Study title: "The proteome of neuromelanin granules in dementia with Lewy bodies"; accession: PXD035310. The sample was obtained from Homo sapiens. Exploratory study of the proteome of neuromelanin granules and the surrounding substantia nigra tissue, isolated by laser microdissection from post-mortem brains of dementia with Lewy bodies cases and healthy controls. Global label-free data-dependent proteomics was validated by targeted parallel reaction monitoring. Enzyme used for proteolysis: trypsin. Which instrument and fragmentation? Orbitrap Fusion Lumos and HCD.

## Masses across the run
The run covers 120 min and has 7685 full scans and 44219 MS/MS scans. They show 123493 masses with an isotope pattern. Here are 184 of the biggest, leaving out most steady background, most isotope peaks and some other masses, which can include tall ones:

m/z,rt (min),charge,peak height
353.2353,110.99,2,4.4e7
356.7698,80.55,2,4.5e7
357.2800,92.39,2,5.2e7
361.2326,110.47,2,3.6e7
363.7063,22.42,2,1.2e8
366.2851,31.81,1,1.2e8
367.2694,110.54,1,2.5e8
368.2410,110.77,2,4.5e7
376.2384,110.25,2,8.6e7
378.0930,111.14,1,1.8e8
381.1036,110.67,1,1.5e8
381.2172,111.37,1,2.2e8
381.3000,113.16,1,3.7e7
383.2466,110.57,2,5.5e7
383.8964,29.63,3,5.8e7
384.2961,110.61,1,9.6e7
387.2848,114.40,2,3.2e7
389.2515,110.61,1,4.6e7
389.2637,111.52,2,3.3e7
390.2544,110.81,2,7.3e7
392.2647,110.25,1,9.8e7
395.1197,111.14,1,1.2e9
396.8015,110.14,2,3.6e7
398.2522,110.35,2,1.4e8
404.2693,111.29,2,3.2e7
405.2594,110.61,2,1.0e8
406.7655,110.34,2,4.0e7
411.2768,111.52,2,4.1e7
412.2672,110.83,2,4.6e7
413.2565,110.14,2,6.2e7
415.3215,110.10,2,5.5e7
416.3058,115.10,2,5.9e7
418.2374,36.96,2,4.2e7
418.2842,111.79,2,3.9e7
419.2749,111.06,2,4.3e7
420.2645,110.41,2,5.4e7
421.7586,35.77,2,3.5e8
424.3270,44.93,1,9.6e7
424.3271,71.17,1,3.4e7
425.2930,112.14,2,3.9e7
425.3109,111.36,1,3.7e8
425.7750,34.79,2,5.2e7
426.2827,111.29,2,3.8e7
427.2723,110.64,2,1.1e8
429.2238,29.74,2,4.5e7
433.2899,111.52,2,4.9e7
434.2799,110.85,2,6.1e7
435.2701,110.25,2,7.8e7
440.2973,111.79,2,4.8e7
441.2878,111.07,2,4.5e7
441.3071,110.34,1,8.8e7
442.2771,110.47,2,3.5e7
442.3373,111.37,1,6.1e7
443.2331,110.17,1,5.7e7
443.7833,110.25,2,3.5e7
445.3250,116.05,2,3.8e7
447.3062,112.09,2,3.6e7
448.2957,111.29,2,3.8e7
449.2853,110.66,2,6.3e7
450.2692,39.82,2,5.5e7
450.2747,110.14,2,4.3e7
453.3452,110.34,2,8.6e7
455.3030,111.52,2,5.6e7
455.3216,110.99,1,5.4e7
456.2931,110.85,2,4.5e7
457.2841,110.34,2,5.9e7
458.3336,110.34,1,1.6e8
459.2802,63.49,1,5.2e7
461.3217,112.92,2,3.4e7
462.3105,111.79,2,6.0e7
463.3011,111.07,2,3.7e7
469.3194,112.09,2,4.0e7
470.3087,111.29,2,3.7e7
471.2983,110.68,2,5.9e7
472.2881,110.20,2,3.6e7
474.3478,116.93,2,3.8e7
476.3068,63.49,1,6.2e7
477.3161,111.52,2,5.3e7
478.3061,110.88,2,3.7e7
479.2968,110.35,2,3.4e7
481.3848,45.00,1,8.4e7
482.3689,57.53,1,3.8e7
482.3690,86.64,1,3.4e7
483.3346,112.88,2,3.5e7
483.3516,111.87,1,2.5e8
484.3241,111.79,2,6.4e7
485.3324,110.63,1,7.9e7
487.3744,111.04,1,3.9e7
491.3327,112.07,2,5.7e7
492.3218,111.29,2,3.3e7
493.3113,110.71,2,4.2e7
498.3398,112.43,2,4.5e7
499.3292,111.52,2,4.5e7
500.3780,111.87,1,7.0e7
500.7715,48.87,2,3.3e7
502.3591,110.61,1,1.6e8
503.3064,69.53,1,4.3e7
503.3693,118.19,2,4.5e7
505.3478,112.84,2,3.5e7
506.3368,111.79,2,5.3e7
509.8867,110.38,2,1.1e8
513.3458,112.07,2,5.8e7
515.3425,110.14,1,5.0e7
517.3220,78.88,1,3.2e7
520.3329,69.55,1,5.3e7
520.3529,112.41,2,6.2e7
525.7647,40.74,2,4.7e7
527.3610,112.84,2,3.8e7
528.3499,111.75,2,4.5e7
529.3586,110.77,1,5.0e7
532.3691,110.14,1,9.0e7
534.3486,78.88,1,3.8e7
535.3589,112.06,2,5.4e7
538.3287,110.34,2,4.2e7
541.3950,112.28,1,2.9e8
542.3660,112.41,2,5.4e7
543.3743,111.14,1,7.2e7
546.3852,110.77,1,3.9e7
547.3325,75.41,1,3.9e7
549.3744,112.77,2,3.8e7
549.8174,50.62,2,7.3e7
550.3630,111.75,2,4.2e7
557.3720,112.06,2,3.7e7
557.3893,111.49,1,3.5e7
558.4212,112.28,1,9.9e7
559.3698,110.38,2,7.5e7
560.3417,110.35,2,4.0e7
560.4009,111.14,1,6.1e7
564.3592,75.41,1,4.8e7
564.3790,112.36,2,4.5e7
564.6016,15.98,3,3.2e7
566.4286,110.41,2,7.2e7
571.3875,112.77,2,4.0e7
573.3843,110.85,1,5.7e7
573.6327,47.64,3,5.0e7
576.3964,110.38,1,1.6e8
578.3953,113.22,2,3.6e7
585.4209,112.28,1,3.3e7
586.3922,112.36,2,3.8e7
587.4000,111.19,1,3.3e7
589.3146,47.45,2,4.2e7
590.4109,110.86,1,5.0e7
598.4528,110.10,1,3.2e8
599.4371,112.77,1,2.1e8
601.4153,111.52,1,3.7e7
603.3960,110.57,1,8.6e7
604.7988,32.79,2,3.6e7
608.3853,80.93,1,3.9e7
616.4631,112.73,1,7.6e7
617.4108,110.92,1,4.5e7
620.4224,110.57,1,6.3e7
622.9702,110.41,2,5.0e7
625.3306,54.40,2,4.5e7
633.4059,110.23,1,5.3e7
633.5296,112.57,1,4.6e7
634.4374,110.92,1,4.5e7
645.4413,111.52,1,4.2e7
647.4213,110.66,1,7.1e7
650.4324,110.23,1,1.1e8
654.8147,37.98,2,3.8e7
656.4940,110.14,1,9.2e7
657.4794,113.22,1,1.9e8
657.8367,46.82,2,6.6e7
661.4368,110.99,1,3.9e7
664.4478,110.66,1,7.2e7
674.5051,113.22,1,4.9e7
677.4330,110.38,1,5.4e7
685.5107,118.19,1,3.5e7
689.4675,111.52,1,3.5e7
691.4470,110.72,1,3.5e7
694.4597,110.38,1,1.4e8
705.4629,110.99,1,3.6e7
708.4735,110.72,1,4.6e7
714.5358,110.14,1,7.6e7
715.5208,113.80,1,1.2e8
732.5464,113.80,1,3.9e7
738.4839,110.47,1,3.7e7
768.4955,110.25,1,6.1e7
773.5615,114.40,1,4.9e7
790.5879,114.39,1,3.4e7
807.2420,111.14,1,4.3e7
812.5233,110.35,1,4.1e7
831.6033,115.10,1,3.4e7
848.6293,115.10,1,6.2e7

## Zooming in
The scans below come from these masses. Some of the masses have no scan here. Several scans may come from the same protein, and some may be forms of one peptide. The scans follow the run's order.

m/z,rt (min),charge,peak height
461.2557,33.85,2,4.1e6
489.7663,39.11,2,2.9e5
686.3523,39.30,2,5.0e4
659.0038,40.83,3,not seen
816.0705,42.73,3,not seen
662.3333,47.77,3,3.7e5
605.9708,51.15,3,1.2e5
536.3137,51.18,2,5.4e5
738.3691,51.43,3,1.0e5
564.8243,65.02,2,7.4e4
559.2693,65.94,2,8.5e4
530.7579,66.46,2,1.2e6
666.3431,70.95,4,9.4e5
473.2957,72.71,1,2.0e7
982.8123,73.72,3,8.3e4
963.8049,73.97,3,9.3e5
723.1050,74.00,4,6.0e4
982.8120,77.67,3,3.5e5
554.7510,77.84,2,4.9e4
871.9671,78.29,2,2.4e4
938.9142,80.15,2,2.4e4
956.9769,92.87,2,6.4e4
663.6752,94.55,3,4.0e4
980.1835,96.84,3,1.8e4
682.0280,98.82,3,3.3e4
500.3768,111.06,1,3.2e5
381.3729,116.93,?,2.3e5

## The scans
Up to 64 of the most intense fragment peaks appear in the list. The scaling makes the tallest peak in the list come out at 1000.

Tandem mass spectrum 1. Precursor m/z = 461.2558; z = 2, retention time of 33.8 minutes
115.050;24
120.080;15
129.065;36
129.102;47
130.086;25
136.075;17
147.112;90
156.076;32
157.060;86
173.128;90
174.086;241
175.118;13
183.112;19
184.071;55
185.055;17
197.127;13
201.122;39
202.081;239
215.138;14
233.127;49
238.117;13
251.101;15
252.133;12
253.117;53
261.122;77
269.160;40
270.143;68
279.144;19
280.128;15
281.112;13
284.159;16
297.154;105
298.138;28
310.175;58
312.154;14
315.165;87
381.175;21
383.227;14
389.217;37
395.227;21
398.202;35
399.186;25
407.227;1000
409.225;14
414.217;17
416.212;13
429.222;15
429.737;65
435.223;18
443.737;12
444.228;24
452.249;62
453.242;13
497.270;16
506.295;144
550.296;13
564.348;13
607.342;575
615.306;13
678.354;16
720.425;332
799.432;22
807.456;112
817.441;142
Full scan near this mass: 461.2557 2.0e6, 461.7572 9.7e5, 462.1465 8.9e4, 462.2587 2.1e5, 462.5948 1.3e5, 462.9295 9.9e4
Candidate sequences:
1. NSITVPYK: 99%
Source protein: Transcriptional activator protein Pur-alpha (PURA, Q00577)
Interpreted peaks: 147.112 y1 | 310.175 y2 | 407.227 y3 | 506.295 y4 | 607.342 y5 | 720.425 y6 | 807.456 y7 | 202.081 b2 | 315.165 b3 | 416.212 b4 | 129.102 y1-18 | 130.086 y1-17 | 389.217 y3-18 | 395.227 y7-18^2+ | 184.071 b2-18 | 185.055 b2-17 | 297.154 b3-18 | 298.138 b3-17 | 398.202 b4-18 | 399.186 b4-17 | 497.270 b5-18 | 174.086 a2 | 452.249 parent-18^2+ | 173.128 internal-SI-28 | 183.112 internal-SI-18 | 197.127 internal-VP | 201.122 internal-SI | 215.138 internal-IT | 233.127 internal-PY-28 | 261.122 internal-PY | 136.075 imm Y

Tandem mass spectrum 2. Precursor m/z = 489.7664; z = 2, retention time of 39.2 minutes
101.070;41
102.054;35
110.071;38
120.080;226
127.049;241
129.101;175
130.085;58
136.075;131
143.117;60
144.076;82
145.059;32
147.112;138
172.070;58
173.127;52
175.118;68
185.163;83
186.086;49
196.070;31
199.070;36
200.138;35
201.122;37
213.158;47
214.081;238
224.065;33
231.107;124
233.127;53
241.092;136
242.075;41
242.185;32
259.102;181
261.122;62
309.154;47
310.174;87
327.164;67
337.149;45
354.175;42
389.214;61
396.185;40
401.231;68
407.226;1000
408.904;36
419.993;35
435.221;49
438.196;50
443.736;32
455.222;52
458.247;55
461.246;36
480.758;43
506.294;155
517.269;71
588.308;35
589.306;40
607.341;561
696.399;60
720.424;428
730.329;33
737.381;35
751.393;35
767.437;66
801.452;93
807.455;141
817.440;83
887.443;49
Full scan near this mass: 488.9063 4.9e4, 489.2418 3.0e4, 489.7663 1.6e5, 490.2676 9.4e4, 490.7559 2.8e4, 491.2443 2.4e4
Against scan 1, this peptide measures about 57.02 Da heavier. Recurring here: scan 1's y1, y2, y3, y4, y5, y6 and y7. Moved by the same mass: scan 1's b2 to 259.102.
Candidate sequences:
1. [+57.0215]-NSITVPYK: 90%
Source protein: Transcriptional activator protein Pur-alpha (PURA, Q00577)
Interpreted peaks: 147.112 y1 | 310.174 y2 | 407.226 y3 | 506.294 y4 | 607.341 y5 | 720.424 y6 | 807.455 y7 | 172.070 b1 | 259.102 b2 | 129.101 y1-18 | 130.085 y1-17 | 389.214 y3-18 | 241.092 b2-18 | 242.075 b2-17 | 354.175 b3-18 | 455.222 b4-18 | 144.076 a1 | 231.107 a2 | 480.758 parent-18^2+ | 173.127 internal-SI-28 | 201.122 internal-SI | 233.127 internal-PY-28 | 261.122 internal-PY | 136.075 imm Y

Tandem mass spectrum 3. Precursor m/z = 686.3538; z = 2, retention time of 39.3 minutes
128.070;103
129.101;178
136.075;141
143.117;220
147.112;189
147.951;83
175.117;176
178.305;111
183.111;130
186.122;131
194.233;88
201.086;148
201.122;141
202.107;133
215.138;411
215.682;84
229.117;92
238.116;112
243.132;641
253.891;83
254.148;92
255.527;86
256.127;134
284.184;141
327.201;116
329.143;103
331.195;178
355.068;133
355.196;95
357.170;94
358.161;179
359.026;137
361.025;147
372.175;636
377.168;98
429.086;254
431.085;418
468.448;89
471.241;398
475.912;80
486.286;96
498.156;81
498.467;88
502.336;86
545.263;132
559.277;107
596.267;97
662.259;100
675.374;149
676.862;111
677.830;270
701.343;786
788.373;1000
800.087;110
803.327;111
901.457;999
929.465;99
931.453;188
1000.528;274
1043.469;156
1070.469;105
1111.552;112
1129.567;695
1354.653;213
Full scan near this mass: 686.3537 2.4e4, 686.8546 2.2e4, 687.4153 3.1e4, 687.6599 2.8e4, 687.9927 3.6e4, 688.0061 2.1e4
Candidate sequences:
1. IEEVLSPEGSPSK: 99%
Source protein: Gamma-adducin (ADD3, Q9UEY8)
Interpreted peaks: 147.112 y1 | 331.195 y3 | 701.343 y7 | 788.373 y8 | 901.457 y9 | 1000.528 y10 | 1129.567 y11 | 243.132 b2 | 372.175 b3 | 471.241 b4 | 129.101 y1-18 | 1111.552 y11-18 | 215.138 a2 | 677.830 parent-17^2+ | 183.111 internal-LS-18 | 201.122 internal-LS | 229.117 internal-EV | 329.143 internal-GSPS | 358.161 internal-EEV

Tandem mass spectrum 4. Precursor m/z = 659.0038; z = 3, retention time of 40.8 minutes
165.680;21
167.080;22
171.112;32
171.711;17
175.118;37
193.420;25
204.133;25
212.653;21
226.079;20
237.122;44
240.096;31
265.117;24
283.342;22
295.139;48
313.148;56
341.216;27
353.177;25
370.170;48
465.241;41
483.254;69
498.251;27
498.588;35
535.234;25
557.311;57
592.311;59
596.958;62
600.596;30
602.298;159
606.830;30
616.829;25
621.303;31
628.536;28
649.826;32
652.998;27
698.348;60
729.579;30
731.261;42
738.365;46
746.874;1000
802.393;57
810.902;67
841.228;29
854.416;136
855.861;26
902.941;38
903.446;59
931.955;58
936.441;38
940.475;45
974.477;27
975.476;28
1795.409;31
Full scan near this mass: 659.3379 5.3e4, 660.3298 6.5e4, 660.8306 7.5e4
Candidate sequences:
1. LGPSQPPDLAQAQDEPRR: 99%
Source protein: Transcriptional activator protein Pur-alpha (PURA, Q00577)
Interpreted peaks: 175.118 y1 | 557.311 y4 | 592.311 y10^2+ | 649.826 y11^2+ | 698.348 y12^2+ | 746.874 y13^2+ | 810.902 y14^2+ | 854.416 y15^2+ | 902.941 y16^2+ | 602.298 y16^3+ | 621.303 y17^3+ | 171.112 b2 | 483.254 b5 | 738.365 y13-17^2+ | 802.393 y14-17^2+ | 465.241 b5-18 | 652.998 parent-18^3+ | 295.139 internal-PSQ-18 | 313.148 internal-PSQ | 370.170 internal-GPSQ | 903.446 y16^2+ 13C

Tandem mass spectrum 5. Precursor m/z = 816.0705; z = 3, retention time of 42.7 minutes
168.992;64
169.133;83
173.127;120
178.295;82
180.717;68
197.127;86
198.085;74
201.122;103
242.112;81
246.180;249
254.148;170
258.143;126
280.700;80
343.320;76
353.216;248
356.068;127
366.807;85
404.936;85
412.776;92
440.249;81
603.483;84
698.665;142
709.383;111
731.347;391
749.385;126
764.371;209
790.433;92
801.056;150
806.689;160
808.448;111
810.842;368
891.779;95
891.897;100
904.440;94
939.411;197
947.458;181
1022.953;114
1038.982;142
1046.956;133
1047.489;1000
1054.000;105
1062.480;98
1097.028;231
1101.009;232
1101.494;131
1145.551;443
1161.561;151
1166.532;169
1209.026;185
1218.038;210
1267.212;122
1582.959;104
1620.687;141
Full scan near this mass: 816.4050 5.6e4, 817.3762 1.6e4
Candidate sequences:
1. [+57.0215]-VPVPEDKYTAQVDAEEKEDVK: 35%
Source protein: ATP synthase peripheral stalk subunit d, mitochondrial (ATP5PD, O75947), if the peptide is right
Interpreted peaks: 246.180 y2 | 947.458 y8 | 1062.480 y9 | 1161.561 y10 | 731.347 y13^2+ | 1047.489 y18^2+ | 698.665 y18^3+ | 1097.028 y19^2+ | 1145.551 y20^2+ | 254.148 b2 | 353.216 b3 | 1101.009 b19^2+ | 1038.982 y18-17^2+ | 169.133 internal-PV-28 | 197.127 internal-PV | 258.143 internal-EK

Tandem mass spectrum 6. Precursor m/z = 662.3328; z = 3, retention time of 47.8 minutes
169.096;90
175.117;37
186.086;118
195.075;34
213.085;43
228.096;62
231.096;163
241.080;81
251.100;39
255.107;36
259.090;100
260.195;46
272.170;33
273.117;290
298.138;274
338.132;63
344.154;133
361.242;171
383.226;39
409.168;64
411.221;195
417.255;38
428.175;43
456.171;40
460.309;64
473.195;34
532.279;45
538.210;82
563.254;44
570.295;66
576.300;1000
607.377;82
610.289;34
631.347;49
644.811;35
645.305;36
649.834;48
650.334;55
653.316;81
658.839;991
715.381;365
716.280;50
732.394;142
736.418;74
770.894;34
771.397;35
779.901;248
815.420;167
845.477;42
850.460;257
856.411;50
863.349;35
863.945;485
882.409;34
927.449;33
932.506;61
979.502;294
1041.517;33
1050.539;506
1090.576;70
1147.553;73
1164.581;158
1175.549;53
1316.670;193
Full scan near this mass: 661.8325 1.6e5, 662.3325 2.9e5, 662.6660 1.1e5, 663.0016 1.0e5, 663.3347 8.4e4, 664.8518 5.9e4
Candidate sequences:
1. EEPAELPEGTSLTVDNKR: 99%
Source protein: Transcriptional activator protein Pur-alpha (PURA, Q00577)
Interpreted peaks: 175.117 y1 | 417.255 y3 | 532.279 y4 | 631.347 y5 | 732.394 y6 | 845.477 y7 | 932.506 y8 | 1090.576 y10 | 1316.670 y12 | 658.839 y12^2+ | 715.381 y13^2+ | 779.901 y14^2+ | 815.420 y15^2+ | 863.945 y16^2+ | 576.300 y16^3+ | 259.090 b2 | 649.834 y12-18^2+ | 770.894 y14-18^2+ | 241.080 b2-18 | 338.132 b3-18 | 409.168 b4-18 | 538.210 b5-18 | 231.096 a2 | 169.096 internal-PA | 298.138 internal-EPA | 411.221 internal-PAEL | 650.334 y12-18^2+ 13C | 771.397 y14-18^2+ 13C

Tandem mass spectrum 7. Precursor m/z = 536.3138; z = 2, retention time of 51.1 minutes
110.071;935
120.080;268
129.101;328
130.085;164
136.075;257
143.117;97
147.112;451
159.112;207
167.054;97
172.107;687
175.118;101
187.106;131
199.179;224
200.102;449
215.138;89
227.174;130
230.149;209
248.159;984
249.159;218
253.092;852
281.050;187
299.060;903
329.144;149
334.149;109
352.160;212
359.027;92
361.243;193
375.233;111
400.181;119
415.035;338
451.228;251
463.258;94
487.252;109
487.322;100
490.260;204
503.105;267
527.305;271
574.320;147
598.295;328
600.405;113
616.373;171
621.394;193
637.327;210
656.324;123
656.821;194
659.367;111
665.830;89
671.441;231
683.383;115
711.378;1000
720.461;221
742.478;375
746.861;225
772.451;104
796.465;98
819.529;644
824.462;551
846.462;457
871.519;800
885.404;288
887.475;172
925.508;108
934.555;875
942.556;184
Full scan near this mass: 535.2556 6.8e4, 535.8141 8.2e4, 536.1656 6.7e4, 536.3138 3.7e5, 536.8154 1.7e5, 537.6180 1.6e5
Candidate sequences:
1. HDVVFLITK: 99%
Source protein: Clathrin heavy chain 1 (CLTC, Q00610)
Interpreted peaks: 147.112 y1 | 248.159 y2 | 361.243 y3 | 621.394 y5 | 720.461 y6 | 819.529 y7 | 934.555 y8 | 253.092 b2 | 352.160 b3 | 451.228 b4 | 598.295 b5 | 711.378 b6 | 824.462 b7 | 925.508 b8 | 463.258 b8^2+ | 129.101 y1-18 | 130.085 y1-17 | 230.149 y2-18 | 334.149 b3-18 | 683.383 a6 | 796.465 a7 | 527.305 parent-18^2+ | 199.179 internal-LI-28 | 215.138 internal-IT | 227.174 internal-LI | 110.071 imm H | 120.080 imm F

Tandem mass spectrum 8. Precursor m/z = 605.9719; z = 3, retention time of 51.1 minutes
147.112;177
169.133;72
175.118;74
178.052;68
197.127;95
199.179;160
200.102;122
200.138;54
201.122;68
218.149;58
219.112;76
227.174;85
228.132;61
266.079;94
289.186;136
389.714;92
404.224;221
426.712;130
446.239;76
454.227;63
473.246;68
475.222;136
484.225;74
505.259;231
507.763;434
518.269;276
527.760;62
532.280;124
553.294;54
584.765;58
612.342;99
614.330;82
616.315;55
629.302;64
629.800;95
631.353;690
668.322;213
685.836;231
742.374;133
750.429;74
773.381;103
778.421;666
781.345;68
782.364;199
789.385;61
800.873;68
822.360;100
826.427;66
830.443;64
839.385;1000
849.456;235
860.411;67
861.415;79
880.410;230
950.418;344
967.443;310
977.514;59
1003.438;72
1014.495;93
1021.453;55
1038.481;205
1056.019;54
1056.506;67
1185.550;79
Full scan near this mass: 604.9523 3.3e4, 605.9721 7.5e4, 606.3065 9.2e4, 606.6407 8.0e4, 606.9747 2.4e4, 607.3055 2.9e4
Candidate sequences:
1. [+57.0215]-KFNALFAQGNYSEAAK: 70%
Source protein: Clathrin heavy chain 1 (CLTC, Q00610), if the peptide is right
Interpreted peaks: 147.112 y1 | 218.149 y2 | 289.186 y3 | 505.259 y5 | 668.322 y6 | 782.364 y7 | 839.385 y8 | 967.443 y9 | 484.225 y9^2+ | 1038.481 y10 | 1185.550 y11 | 518.269 b4 | 631.353 b5 | 778.421 b6 | 389.714 b6^2+ | 849.456 b7 | 977.514 b8 | 200.138 y2-18 | 201.122 y2-17 | 822.360 y8-17 | 950.418 y9-17 | 475.222 y9-18^2+ | 1021.453 y10-17 | 584.765 y11-17^2+ | 614.330 b5-17 | 750.429 a6 | 200.102 internal-AQ | 219.112 internal-FA | 446.239 internal-FNAL

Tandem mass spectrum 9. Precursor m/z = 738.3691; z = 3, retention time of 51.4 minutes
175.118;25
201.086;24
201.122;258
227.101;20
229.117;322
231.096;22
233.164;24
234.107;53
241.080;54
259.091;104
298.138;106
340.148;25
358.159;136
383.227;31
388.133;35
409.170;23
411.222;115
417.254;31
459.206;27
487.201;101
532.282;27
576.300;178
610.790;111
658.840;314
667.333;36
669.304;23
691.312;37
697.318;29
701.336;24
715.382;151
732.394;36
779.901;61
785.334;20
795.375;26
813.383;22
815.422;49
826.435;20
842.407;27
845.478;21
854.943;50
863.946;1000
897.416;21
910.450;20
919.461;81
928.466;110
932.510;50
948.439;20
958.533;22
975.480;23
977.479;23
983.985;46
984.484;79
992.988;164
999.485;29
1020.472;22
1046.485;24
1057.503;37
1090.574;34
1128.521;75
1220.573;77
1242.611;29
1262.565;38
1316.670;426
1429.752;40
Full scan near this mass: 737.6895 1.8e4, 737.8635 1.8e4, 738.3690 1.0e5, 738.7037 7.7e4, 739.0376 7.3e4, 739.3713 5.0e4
Compared with scan 6, the neutral mass is about 228.11 Da heavier. The peaks in common include that scan's y8, y10, y12, y12^2+, y13^2+, y14^2+, y15^2+ and y16^2+. Shifted by that mass: scan 6's b2 to 487.201 (b4 here).
Candidate sequences:
1. VEEEPAELPEGTSLTVDNKR: 99%
Source protein: Transcriptional activator protein Pur-alpha (PURA, Q00577)
Interpreted peaks: 175.118 y1 | 417.254 y3 | 532.282 y4 | 732.394 y6 | 845.478 y7 | 932.510 y8 | 1090.574 y10 | 1316.670 y12 | 658.840 y12^2+ | 1429.752 y13 | 715.382 y13^2+ | 779.901 y14^2+ | 815.422 y15^2+ | 863.946 y16^2+ | 928.466 y17^2+ | 992.988 y18^2+ | 1057.503 y19^2+ | 229.117 b2 | 358.159 b3 | 487.201 b4 | 897.416 b8 | 854.943 y16-18^2+ | 919.461 y17-18^2+ | 983.985 y18-18^2+ | 984.484 y18-17^2+ | 340.148 b3-18 | 201.122 a2 | 459.206 a4 | 201.086 internal-AE | 227.101 internal-EP | 231.096 internal-EE-28 | 241.080 internal-EE-18 | 259.091 internal-EE | 298.138 internal-EPA | 388.133 internal-EEE | 411.222 internal-PAEL

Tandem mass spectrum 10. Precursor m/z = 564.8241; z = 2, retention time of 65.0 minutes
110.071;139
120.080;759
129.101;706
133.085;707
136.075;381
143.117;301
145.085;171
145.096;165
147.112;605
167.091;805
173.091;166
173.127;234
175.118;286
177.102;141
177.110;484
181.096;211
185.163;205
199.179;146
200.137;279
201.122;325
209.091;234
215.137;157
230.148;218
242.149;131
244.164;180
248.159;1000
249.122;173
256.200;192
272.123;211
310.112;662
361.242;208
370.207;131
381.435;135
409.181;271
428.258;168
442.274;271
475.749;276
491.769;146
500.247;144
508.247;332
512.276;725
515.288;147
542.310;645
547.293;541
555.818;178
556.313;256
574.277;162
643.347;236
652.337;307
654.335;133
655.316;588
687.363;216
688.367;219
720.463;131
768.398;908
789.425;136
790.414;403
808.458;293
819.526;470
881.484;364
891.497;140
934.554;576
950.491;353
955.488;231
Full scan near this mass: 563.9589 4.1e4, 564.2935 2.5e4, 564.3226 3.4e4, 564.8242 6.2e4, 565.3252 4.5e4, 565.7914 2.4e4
Candidate sequences:
1. [+57.0215]-HDVVFLITK: 50%
2. H[+57.0215]DVVFLITK: 40%
Source protein: Clathrin heavy chain 1 (CLTC, Q00610)
Interpreted peaks, assuming the first: 147.112 y1 | 248.159 y2 | 361.242 y3 | 720.463 y6 | 819.526 y7 | 934.554 y8 | 310.112 b2 | 409.181 b3 | 508.247 b4 | 655.316 b5 | 768.398 b6 | 881.484 b7 | 491.769 b8^2+ | 129.101 y1-18 | 230.148 y2-18 | 167.091 a1 | 555.818 parent-18^2+ | 215.137 internal-IT | 110.071 imm H | 120.080 imm F

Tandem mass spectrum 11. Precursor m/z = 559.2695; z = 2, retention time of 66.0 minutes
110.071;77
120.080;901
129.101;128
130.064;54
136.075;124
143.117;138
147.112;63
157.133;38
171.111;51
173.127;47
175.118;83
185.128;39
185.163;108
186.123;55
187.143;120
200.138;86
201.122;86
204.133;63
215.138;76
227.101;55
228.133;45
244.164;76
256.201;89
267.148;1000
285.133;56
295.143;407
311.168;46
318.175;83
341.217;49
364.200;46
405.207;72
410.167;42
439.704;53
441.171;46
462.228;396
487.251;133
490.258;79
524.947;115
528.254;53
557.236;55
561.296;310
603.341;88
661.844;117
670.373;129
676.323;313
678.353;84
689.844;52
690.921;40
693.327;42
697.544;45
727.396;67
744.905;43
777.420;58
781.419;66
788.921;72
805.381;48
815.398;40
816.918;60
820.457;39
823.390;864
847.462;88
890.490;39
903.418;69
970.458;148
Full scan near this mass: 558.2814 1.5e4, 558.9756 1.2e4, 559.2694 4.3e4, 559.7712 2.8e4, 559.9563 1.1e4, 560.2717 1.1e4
Candidate sequences: no confident match

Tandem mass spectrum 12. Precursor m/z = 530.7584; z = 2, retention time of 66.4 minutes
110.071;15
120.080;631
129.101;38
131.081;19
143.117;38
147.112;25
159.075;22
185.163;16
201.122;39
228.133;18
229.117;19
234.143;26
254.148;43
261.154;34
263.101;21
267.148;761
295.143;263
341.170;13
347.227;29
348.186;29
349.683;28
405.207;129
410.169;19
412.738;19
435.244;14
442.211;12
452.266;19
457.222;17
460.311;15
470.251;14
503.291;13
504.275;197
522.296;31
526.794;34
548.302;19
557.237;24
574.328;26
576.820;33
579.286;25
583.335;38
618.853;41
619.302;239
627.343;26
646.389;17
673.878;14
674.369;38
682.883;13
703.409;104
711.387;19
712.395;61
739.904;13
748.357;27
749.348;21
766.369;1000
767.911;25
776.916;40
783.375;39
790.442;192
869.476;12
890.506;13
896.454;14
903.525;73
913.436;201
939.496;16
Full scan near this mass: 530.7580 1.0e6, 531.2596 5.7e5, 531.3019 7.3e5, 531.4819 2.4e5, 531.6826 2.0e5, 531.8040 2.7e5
Candidate sequences:
1. FFFDVGSNK: 99%
Source protein: Transcriptional activator protein Pur-alpha (PURA, Q00577)
Interpreted peaks: 147.112 y1 | 261.154 y2 | 348.186 y3 | 405.207 y4 | 504.275 y5 | 619.302 y6 | 766.369 y7 | 913.436 y8 | 457.222 y8^2+ | 295.143 b2 | 442.211 b3 | 557.237 b4 | 129.101 y1-18 | 748.357 y7-18 | 749.348 y7-17 | 267.148 a2 | 263.101 internal-FD | 410.169 internal-FFD | 120.080 imm F
Likely also present: LNQALLDLHALGSAR (3+), giving 228.133 b2 | 503.291 y5 | 574.328 y6 | 711.387 y7 | 939.496 y9

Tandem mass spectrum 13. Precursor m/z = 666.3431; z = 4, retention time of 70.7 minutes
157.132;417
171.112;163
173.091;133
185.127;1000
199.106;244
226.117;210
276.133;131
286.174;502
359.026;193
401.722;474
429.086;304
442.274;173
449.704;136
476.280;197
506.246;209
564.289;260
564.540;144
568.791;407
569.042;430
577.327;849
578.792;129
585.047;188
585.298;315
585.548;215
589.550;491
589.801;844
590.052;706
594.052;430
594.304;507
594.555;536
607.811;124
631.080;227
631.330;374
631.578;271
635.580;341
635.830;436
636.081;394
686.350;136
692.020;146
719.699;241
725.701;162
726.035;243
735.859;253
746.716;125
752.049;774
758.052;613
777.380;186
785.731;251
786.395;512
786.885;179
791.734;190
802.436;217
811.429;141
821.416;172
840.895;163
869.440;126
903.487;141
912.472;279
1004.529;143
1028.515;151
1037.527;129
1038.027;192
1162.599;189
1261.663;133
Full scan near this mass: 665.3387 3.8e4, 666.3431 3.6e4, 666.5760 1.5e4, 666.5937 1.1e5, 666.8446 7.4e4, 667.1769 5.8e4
Candidate sequences: none found

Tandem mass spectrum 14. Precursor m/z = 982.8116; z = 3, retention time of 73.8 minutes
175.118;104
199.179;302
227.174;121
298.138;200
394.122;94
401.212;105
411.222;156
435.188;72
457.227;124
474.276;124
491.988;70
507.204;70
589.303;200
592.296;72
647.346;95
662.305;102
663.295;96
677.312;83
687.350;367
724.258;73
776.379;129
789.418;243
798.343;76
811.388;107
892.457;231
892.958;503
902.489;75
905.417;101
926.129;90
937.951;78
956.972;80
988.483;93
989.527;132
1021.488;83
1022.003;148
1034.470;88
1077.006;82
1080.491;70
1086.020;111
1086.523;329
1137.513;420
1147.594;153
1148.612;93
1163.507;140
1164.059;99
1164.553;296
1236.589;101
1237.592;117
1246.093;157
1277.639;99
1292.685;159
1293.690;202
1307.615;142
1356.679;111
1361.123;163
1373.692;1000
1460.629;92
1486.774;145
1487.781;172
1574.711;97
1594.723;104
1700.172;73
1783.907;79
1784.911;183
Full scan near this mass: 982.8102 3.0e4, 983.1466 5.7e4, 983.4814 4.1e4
Candidate sequences:
1. LIDDYGVEEEPAELPEGTSLTVDNK[+57.0215]R: 70%
Source protein: Transcriptional activator protein Pur-alpha (PURA, Q00577), if the peptide is right
Interpreted peaks: 175.118 y1 | 474.276 y3 | 589.303 y4 | 789.418 y6 | 902.489 y7 | 989.527 y8 | 1147.594 y10 | 1373.692 y12 | 687.350 y12^2+ | 1486.774 y13 | 1783.907 y16 | 892.457 y16^2+ | 956.972 y17^2+ | 1021.488 y18^2+ | 1086.020 y19^2+ | 1164.059 y21^2+ | 227.174 b2 | 457.227 b4 | 677.312 b6 | 776.379 b7 | 905.417 b8 | 1034.470 b9 | 1163.507 b10 | 1460.629 b13 | 1356.679 y12-17 | 1077.006 y19-18^2+ | 1236.589 y22-18^2+ | 199.179 a2 | 298.138 internal-EPA | 394.122 internal-DDY | 411.222 internal-PAEL | 507.204 internal-IDDY | 1487.781 y13 13C

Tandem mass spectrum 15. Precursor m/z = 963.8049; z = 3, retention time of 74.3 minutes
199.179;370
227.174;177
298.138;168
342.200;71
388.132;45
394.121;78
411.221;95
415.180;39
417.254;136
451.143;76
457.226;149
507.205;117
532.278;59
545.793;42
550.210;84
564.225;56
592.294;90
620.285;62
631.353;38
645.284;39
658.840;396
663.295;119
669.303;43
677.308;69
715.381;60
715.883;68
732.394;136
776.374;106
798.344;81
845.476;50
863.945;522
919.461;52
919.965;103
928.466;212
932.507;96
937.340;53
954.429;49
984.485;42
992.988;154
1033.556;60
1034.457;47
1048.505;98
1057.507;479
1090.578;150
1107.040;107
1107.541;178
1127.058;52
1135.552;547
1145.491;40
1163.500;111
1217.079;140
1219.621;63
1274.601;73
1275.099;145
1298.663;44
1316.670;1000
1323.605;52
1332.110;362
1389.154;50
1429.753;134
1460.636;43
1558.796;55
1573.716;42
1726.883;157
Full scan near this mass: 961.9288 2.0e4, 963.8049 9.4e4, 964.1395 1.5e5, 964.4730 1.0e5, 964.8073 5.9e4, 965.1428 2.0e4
Against scan 9, the neutral mass is about 676.31 Da heavier. Recurring here: that scan's y12, y12^2+, y13, y13^2+, y16^2+, y17^2+, y18^2+ and y19^2+. Shifted by that mass: scan 9's b3 to 1034.457 (b9 here), b4 to 1163.500 (b10 here), b8 to 1573.716 (b14 here).
Candidate sequences:
1. LIDDYGVEEEPAELPEGTSLTVDNKR: 99%
Source protein: Transcriptional activator protein Pur-alpha (PURA, Q00577)
Interpreted peaks: 417.254 y3 | 532.278 y4 | 631.353 y5 | 732.394 y6 | 845.476 y7 | 932.507 y8 | 1033.556 y9 | 1090.578 y10 | 545.793 y10^2+ | 1219.621 y11 | 1316.670 y12 | 658.840 y12^2+ | 1429.753 y13 | 715.381 y13^2+ | 1558.796 y14 | 1726.883 y16 | 863.945 y16^2+ | 928.466 y17^2+ | 992.988 y18^2+ | 1057.507 y19^2+ | 1107.040 y20^2+ | 1135.552 y21^2+ | 1217.079 y22^2+ | 1274.601 y23^2+ | 1332.110 y24^2+ | 227.174 b2 | 342.200 b3 | 457.226 b4 | 620.285 b5 | 677.308 b6 | 776.374 b7 | 1034.457 b9 | 1163.500 b10 | 1460.636 b13 | 1573.716 b14 | 1298.663 y12-18 | 919.461 y17-18^2+ | 1048.505 y19-18^2+ | 1323.605 y24-17^2+ | 1145.491 b10-18 | 199.179 a2 | 592.294 a5 | 298.138 internal-EPA | 388.132 internal-EEE | 394.121 internal-DDY | 411.221 internal-PAEL | 415.180 internal-GVEE | 451.143 internal-DDYG | 507.205 internal-IDDY | 715.883 y13^2+ 13C | 919.965 y17-18^2+ 13C | 1107.541 y20^2+ 13C | 1275.099 y23^2+ 13C

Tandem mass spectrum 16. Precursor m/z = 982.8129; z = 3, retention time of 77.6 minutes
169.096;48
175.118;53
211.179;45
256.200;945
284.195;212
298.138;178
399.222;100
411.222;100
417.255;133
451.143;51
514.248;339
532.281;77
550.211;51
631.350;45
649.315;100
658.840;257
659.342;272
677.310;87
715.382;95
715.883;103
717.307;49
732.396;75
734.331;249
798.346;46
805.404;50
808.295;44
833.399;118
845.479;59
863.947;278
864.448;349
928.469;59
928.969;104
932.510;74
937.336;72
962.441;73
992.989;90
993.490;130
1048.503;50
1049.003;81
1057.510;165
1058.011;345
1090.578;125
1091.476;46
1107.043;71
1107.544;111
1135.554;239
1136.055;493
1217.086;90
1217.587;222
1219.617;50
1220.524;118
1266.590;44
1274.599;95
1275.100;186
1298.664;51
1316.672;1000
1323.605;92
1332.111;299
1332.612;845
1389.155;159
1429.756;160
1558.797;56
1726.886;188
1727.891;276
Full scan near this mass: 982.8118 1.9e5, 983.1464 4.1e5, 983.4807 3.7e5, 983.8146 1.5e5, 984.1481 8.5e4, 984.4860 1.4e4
Compared with scan 15, this peptide measures about 57.02 Da heavier. The peaks in common include scan 15's y17^2+, y18^2+, y19^2+, y20^2+, y21^2+, y22^2+, y23^2+ and y24^2+. Shifted by that mass: that scan's b2 to 284.195, b3 to 399.222, b4 to 514.248, b5 to 677.310, b6 to 734.331.
Candidate sequences:
1. [+57.0215]-LIDDYGVEEEPAELPEGTSLTVDNKR: 70%
Source protein: Transcriptional activator protein Pur-alpha (PURA, Q00577), if the peptide is right
Interpreted peaks: 175.118 y1 | 417.255 y3 | 532.281 y4 | 631.350 y5 | 732.396 y6 | 845.479 y7 | 932.510 y8 | 1090.578 y10 | 1219.617 y11 | 1316.672 y12 | 658.840 y12^2+ | 1429.756 y13 | 715.382 y13^2+ | 1558.797 y14 | 1726.886 y16 | 863.947 y16^2+ | 928.469 y17^2+ | 992.989 y18^2+ | 1057.510 y19^2+ | 1107.043 y20^2+ | 1135.554 y21^2+ | 1217.086 y22^2+ | 1274.599 y23^2+ | 1332.111 y24^2+ | 284.195 b2 | 399.222 b3 | 514.248 b4 | 677.310 b5 | 734.331 b6 | 833.399 b7 | 962.441 b8 | 1091.476 b9 | 1220.524 b10 | 1298.664 y12-18 | 1048.503 y19-18^2+ | 1049.003 y19-17^2+ | 1323.605 y24-17^2+ | 256.200 a2 | 649.315 a5 | 805.404 a7 | 169.096 internal-PA | 298.138 internal-EPA | 411.222 internal-PAEL | 451.143 internal-DDYG | 659.342 y12^2+ 13C | 715.883 y13^2+ 13C | 864.448 y16^2+ 13C | 928.969 y17^2+ 13C | 993.490 y18^2+ 13C | 1058.011 y19^2+ 13C | 1107.544 y20^2+ 13C | 1136.055 y21^2+ 13C | 1217.587 y22^2+ 13C | 1275.100 y23^2+ 13C | 1332.612 y24^2+ 13C | 1727.891 y16 13C

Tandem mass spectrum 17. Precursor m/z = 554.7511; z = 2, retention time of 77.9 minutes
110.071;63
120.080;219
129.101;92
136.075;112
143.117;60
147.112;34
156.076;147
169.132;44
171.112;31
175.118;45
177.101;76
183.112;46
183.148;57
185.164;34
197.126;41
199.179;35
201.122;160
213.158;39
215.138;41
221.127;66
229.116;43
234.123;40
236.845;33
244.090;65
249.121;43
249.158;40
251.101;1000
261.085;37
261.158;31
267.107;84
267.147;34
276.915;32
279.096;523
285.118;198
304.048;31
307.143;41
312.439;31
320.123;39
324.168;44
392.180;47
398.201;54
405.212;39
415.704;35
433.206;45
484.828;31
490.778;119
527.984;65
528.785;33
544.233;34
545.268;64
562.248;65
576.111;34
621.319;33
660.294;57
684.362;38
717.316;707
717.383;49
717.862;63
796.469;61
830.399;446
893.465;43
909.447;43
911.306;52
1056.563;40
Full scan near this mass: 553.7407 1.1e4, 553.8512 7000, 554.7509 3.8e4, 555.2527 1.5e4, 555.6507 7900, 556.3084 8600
Candidate sequences:
1. DYLGDFIEH: 99%
Source protein: Transcriptional activator protein Pur-alpha (PURA, Q00577)
Interpreted peaks: 156.076 y1 | 285.118 y2 | 398.201 y3 | 545.268 y4 | 660.294 y5 | 717.316 y6 | 830.399 y7 | 415.704 y7^2+ | 279.096 b2 | 392.180 b3 | 267.107 y2-18 | 261.085 b2-18 | 251.101 a2 | 143.117 internal-LG-28 | 171.112 internal-LG | 261.158 internal-FI | 320.123 internal-GDF | 433.206 internal-LGDF | 110.071 imm H | 120.080 imm F | 136.075 imm Y

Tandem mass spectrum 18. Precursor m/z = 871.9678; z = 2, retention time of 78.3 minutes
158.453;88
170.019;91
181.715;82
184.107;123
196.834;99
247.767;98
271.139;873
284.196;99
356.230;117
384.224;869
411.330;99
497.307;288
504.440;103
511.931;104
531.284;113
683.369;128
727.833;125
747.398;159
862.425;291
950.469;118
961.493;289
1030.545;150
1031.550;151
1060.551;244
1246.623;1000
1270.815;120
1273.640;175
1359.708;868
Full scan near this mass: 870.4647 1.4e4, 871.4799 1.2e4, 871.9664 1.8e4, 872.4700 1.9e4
Candidate sequences:
1. [+57.0215]-VNIIGEVVDQGSTNLK: 40%
Source protein: Gamma-adducin (ADD3, Q9UEY8), if the peptide is right
Interpreted peaks: 747.398 y7 | 862.425 y8 | 961.493 y9 | 1246.623 y12 | 1359.708 y13 | 271.139 b2 | 384.224 b3 | 497.307 b4 | 683.369 b6 | 356.230 a3 | 284.196 internal-IIG

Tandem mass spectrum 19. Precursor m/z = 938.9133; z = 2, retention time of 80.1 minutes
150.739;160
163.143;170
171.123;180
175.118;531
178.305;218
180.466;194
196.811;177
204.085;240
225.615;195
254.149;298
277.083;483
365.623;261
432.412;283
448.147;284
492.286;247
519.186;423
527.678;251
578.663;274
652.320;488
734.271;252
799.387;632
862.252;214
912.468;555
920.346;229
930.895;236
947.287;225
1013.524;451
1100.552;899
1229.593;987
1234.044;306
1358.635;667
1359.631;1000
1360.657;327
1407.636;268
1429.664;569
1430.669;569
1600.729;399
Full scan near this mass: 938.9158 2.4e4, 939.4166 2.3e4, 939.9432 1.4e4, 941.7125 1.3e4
Candidate sequences:
1. M[+15.9949]EGNAEESTLFC[+57.0215]FAVR: 99%
Source protein: Clathrin heavy chain 1 (CLTC, Q00610)
Interpreted peaks: 175.118 y1 | 492.286 y4 | 652.320 y5 | 799.387 y6 | 912.468 y7 | 1013.524 y8 | 1100.552 y9 | 1229.593 y10 | 1358.635 y11 | 1429.664 y12 | 1600.729 y14 | 277.083 b2 | 448.147 b4 | 519.186 b5 | 1359.631 y11 13C | 1430.669 y12 13C

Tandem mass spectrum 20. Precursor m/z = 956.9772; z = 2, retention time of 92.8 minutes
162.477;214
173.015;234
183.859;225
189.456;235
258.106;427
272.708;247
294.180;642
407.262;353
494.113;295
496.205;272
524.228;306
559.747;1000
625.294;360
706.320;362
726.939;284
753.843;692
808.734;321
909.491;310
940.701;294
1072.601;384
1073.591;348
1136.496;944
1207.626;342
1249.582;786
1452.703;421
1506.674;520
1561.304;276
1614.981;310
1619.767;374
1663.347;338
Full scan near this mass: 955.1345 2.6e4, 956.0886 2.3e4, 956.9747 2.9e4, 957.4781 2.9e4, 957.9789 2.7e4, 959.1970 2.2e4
Candidate sequences: unknown

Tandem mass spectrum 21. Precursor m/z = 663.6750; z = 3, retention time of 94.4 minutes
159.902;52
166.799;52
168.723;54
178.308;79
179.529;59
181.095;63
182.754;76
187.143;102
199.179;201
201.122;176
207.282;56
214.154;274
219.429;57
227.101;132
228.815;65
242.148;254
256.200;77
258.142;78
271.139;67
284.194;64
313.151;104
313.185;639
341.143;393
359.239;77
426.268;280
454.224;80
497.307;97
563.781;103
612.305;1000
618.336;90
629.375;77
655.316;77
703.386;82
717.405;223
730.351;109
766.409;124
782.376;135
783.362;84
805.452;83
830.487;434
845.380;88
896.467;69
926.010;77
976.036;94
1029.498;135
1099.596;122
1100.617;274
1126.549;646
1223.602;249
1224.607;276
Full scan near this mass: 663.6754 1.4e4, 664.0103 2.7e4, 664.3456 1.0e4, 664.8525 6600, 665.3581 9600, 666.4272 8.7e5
Candidate sequences:
1. [+57.0215]-LAALPENPPAIDWAYYK: 70%
Source protein: ATP synthase peripheral stalk subunit d, mitochondrial (ATP5PD, O75947), if the peptide is right
Interpreted peaks: 730.351 y5 | 845.380 y6 | 1029.498 y8 | 1126.549 y9 | 563.781 y9^2+ | 1223.602 y10 | 612.305 y10^2+ | 782.376 y13^2+ | 242.148 b2 | 313.185 b3 | 426.268 b4 | 766.409 b7 | 214.154 a2 | 227.101 internal-PE | 341.143 internal-PEN | 454.224 internal-LPEN | 1224.607 y10 13C

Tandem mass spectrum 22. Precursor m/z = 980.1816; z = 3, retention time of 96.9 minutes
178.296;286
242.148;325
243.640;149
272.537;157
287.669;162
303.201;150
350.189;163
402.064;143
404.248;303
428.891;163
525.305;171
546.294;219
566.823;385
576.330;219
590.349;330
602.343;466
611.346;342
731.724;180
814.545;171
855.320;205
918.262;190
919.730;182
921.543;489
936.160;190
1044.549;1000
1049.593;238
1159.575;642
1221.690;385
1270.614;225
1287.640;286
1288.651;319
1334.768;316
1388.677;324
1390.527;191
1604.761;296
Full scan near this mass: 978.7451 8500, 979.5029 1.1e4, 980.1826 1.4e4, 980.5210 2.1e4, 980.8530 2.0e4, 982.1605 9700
Candidate sequences: no reliable match

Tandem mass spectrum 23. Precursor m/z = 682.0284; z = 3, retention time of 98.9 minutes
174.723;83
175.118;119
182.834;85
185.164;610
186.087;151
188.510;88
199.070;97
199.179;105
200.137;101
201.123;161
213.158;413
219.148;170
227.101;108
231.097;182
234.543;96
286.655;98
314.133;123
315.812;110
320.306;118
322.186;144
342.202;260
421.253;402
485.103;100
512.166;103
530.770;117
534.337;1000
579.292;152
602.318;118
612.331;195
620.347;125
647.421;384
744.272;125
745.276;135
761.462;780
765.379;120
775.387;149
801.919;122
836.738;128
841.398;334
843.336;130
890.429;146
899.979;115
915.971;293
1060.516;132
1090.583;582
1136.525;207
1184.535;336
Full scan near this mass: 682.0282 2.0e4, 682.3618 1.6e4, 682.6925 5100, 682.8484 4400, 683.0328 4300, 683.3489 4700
Candidate sequences:
1. VIEVGNNDIDDVNIIVFR: 99%
Source protein: BOS complex subunit NOMO2 (NOMO2, Q5JPE7) (or a close relative)
Interpreted peaks: 175.118 y1 | 322.186 y2 | 421.253 y3 | 534.337 y4 | 647.421 y5 | 761.462 y6 | 1090.583 y9 | 213.158 b2 | 342.202 b3 | 612.331 b6 | 841.398 b8 | 1184.535 b11 | 765.379 y13-17^2+ | 185.164 a2

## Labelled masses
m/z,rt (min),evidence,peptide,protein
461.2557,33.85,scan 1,NSITVPYK,PURA
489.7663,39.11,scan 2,[+57.0215]-NSITVPYK,PURA
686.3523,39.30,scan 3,IEEVLSPEGSPSK,ADD3
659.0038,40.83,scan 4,LGPSQPPDLAQAQDEPRR,PURA
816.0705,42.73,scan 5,[+57.0215]-VPVPEDKYTAQVDAEEKEDVK (only a guess),"ATP5PD, if the peptide is right"
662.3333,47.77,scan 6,EEPAELPEGTSLTVDNKR,PURA
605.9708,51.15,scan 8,[+57.0215]-KFNALFAQGNYSEAAK (uncertain),"CLTC, if the peptide is right"
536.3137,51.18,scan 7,HDVVFLITK,CLTC
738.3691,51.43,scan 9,VEEEPAELPEGTSLTVDNKR,PURA
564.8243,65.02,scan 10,[+57.0215]-HDVVFLITK (site uncertain),CLTC
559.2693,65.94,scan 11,unassigned,-
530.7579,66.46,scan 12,FFFDVGSNK,PURA
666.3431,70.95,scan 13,unassigned,-
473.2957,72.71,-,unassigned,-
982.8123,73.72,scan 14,LIDDYGVEEEPAELPEGTSLTVDNK[+57.0215]R (uncertain),"PURA, if the peptide is right"
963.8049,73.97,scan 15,LIDDYGVEEEPAELPEGTSLTVDNKR,PURA
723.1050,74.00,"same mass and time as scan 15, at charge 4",LIDDYGVEEEPAELPEGTSLTVDNKR,PURA
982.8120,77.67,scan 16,[+57.0215]-LIDDYGVEEEPAELPEGTSLTVDNKR (uncertain),"PURA, if the peptide is right"
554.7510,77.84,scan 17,DYLGDFIEH,PURA
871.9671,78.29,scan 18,[+57.0215]-VNIIGEVVDQGSTNLK (only a guess),"ADD3, if the peptide is right"
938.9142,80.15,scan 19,M[+15.9949]EGNAEESTLFC[+57.0215]FAVR,CLTC
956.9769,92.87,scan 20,unassigned,-
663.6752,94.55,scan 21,[+57.0215]-LAALPENPPAIDWAYYK (uncertain),"ATP5PD, if the peptide is right"
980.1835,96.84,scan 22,unassigned,-
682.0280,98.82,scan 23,VIEVGNNDIDDVNIIVFR,NOMO2 (or a close relative)
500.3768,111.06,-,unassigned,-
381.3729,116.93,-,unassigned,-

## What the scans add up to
- Scans 1, 2, 4, 6, 9, 12, 15 and 17: 7 peptides of Transcriptional activator protein Pur-alpha (PURA, Q00577). These scans cover residues 112-120, 124-141, 205-239 and 255-262 of its 322 residues. Scans 14 and 16 may belong here too.
- Scans 7, 10 and 19: 2 peptides of Clathrin heavy chain 1 (CLTC, Q00610). These scans cover residues 206-221 and 270-278 of its 1675 residues. Scan 8 may belong here too.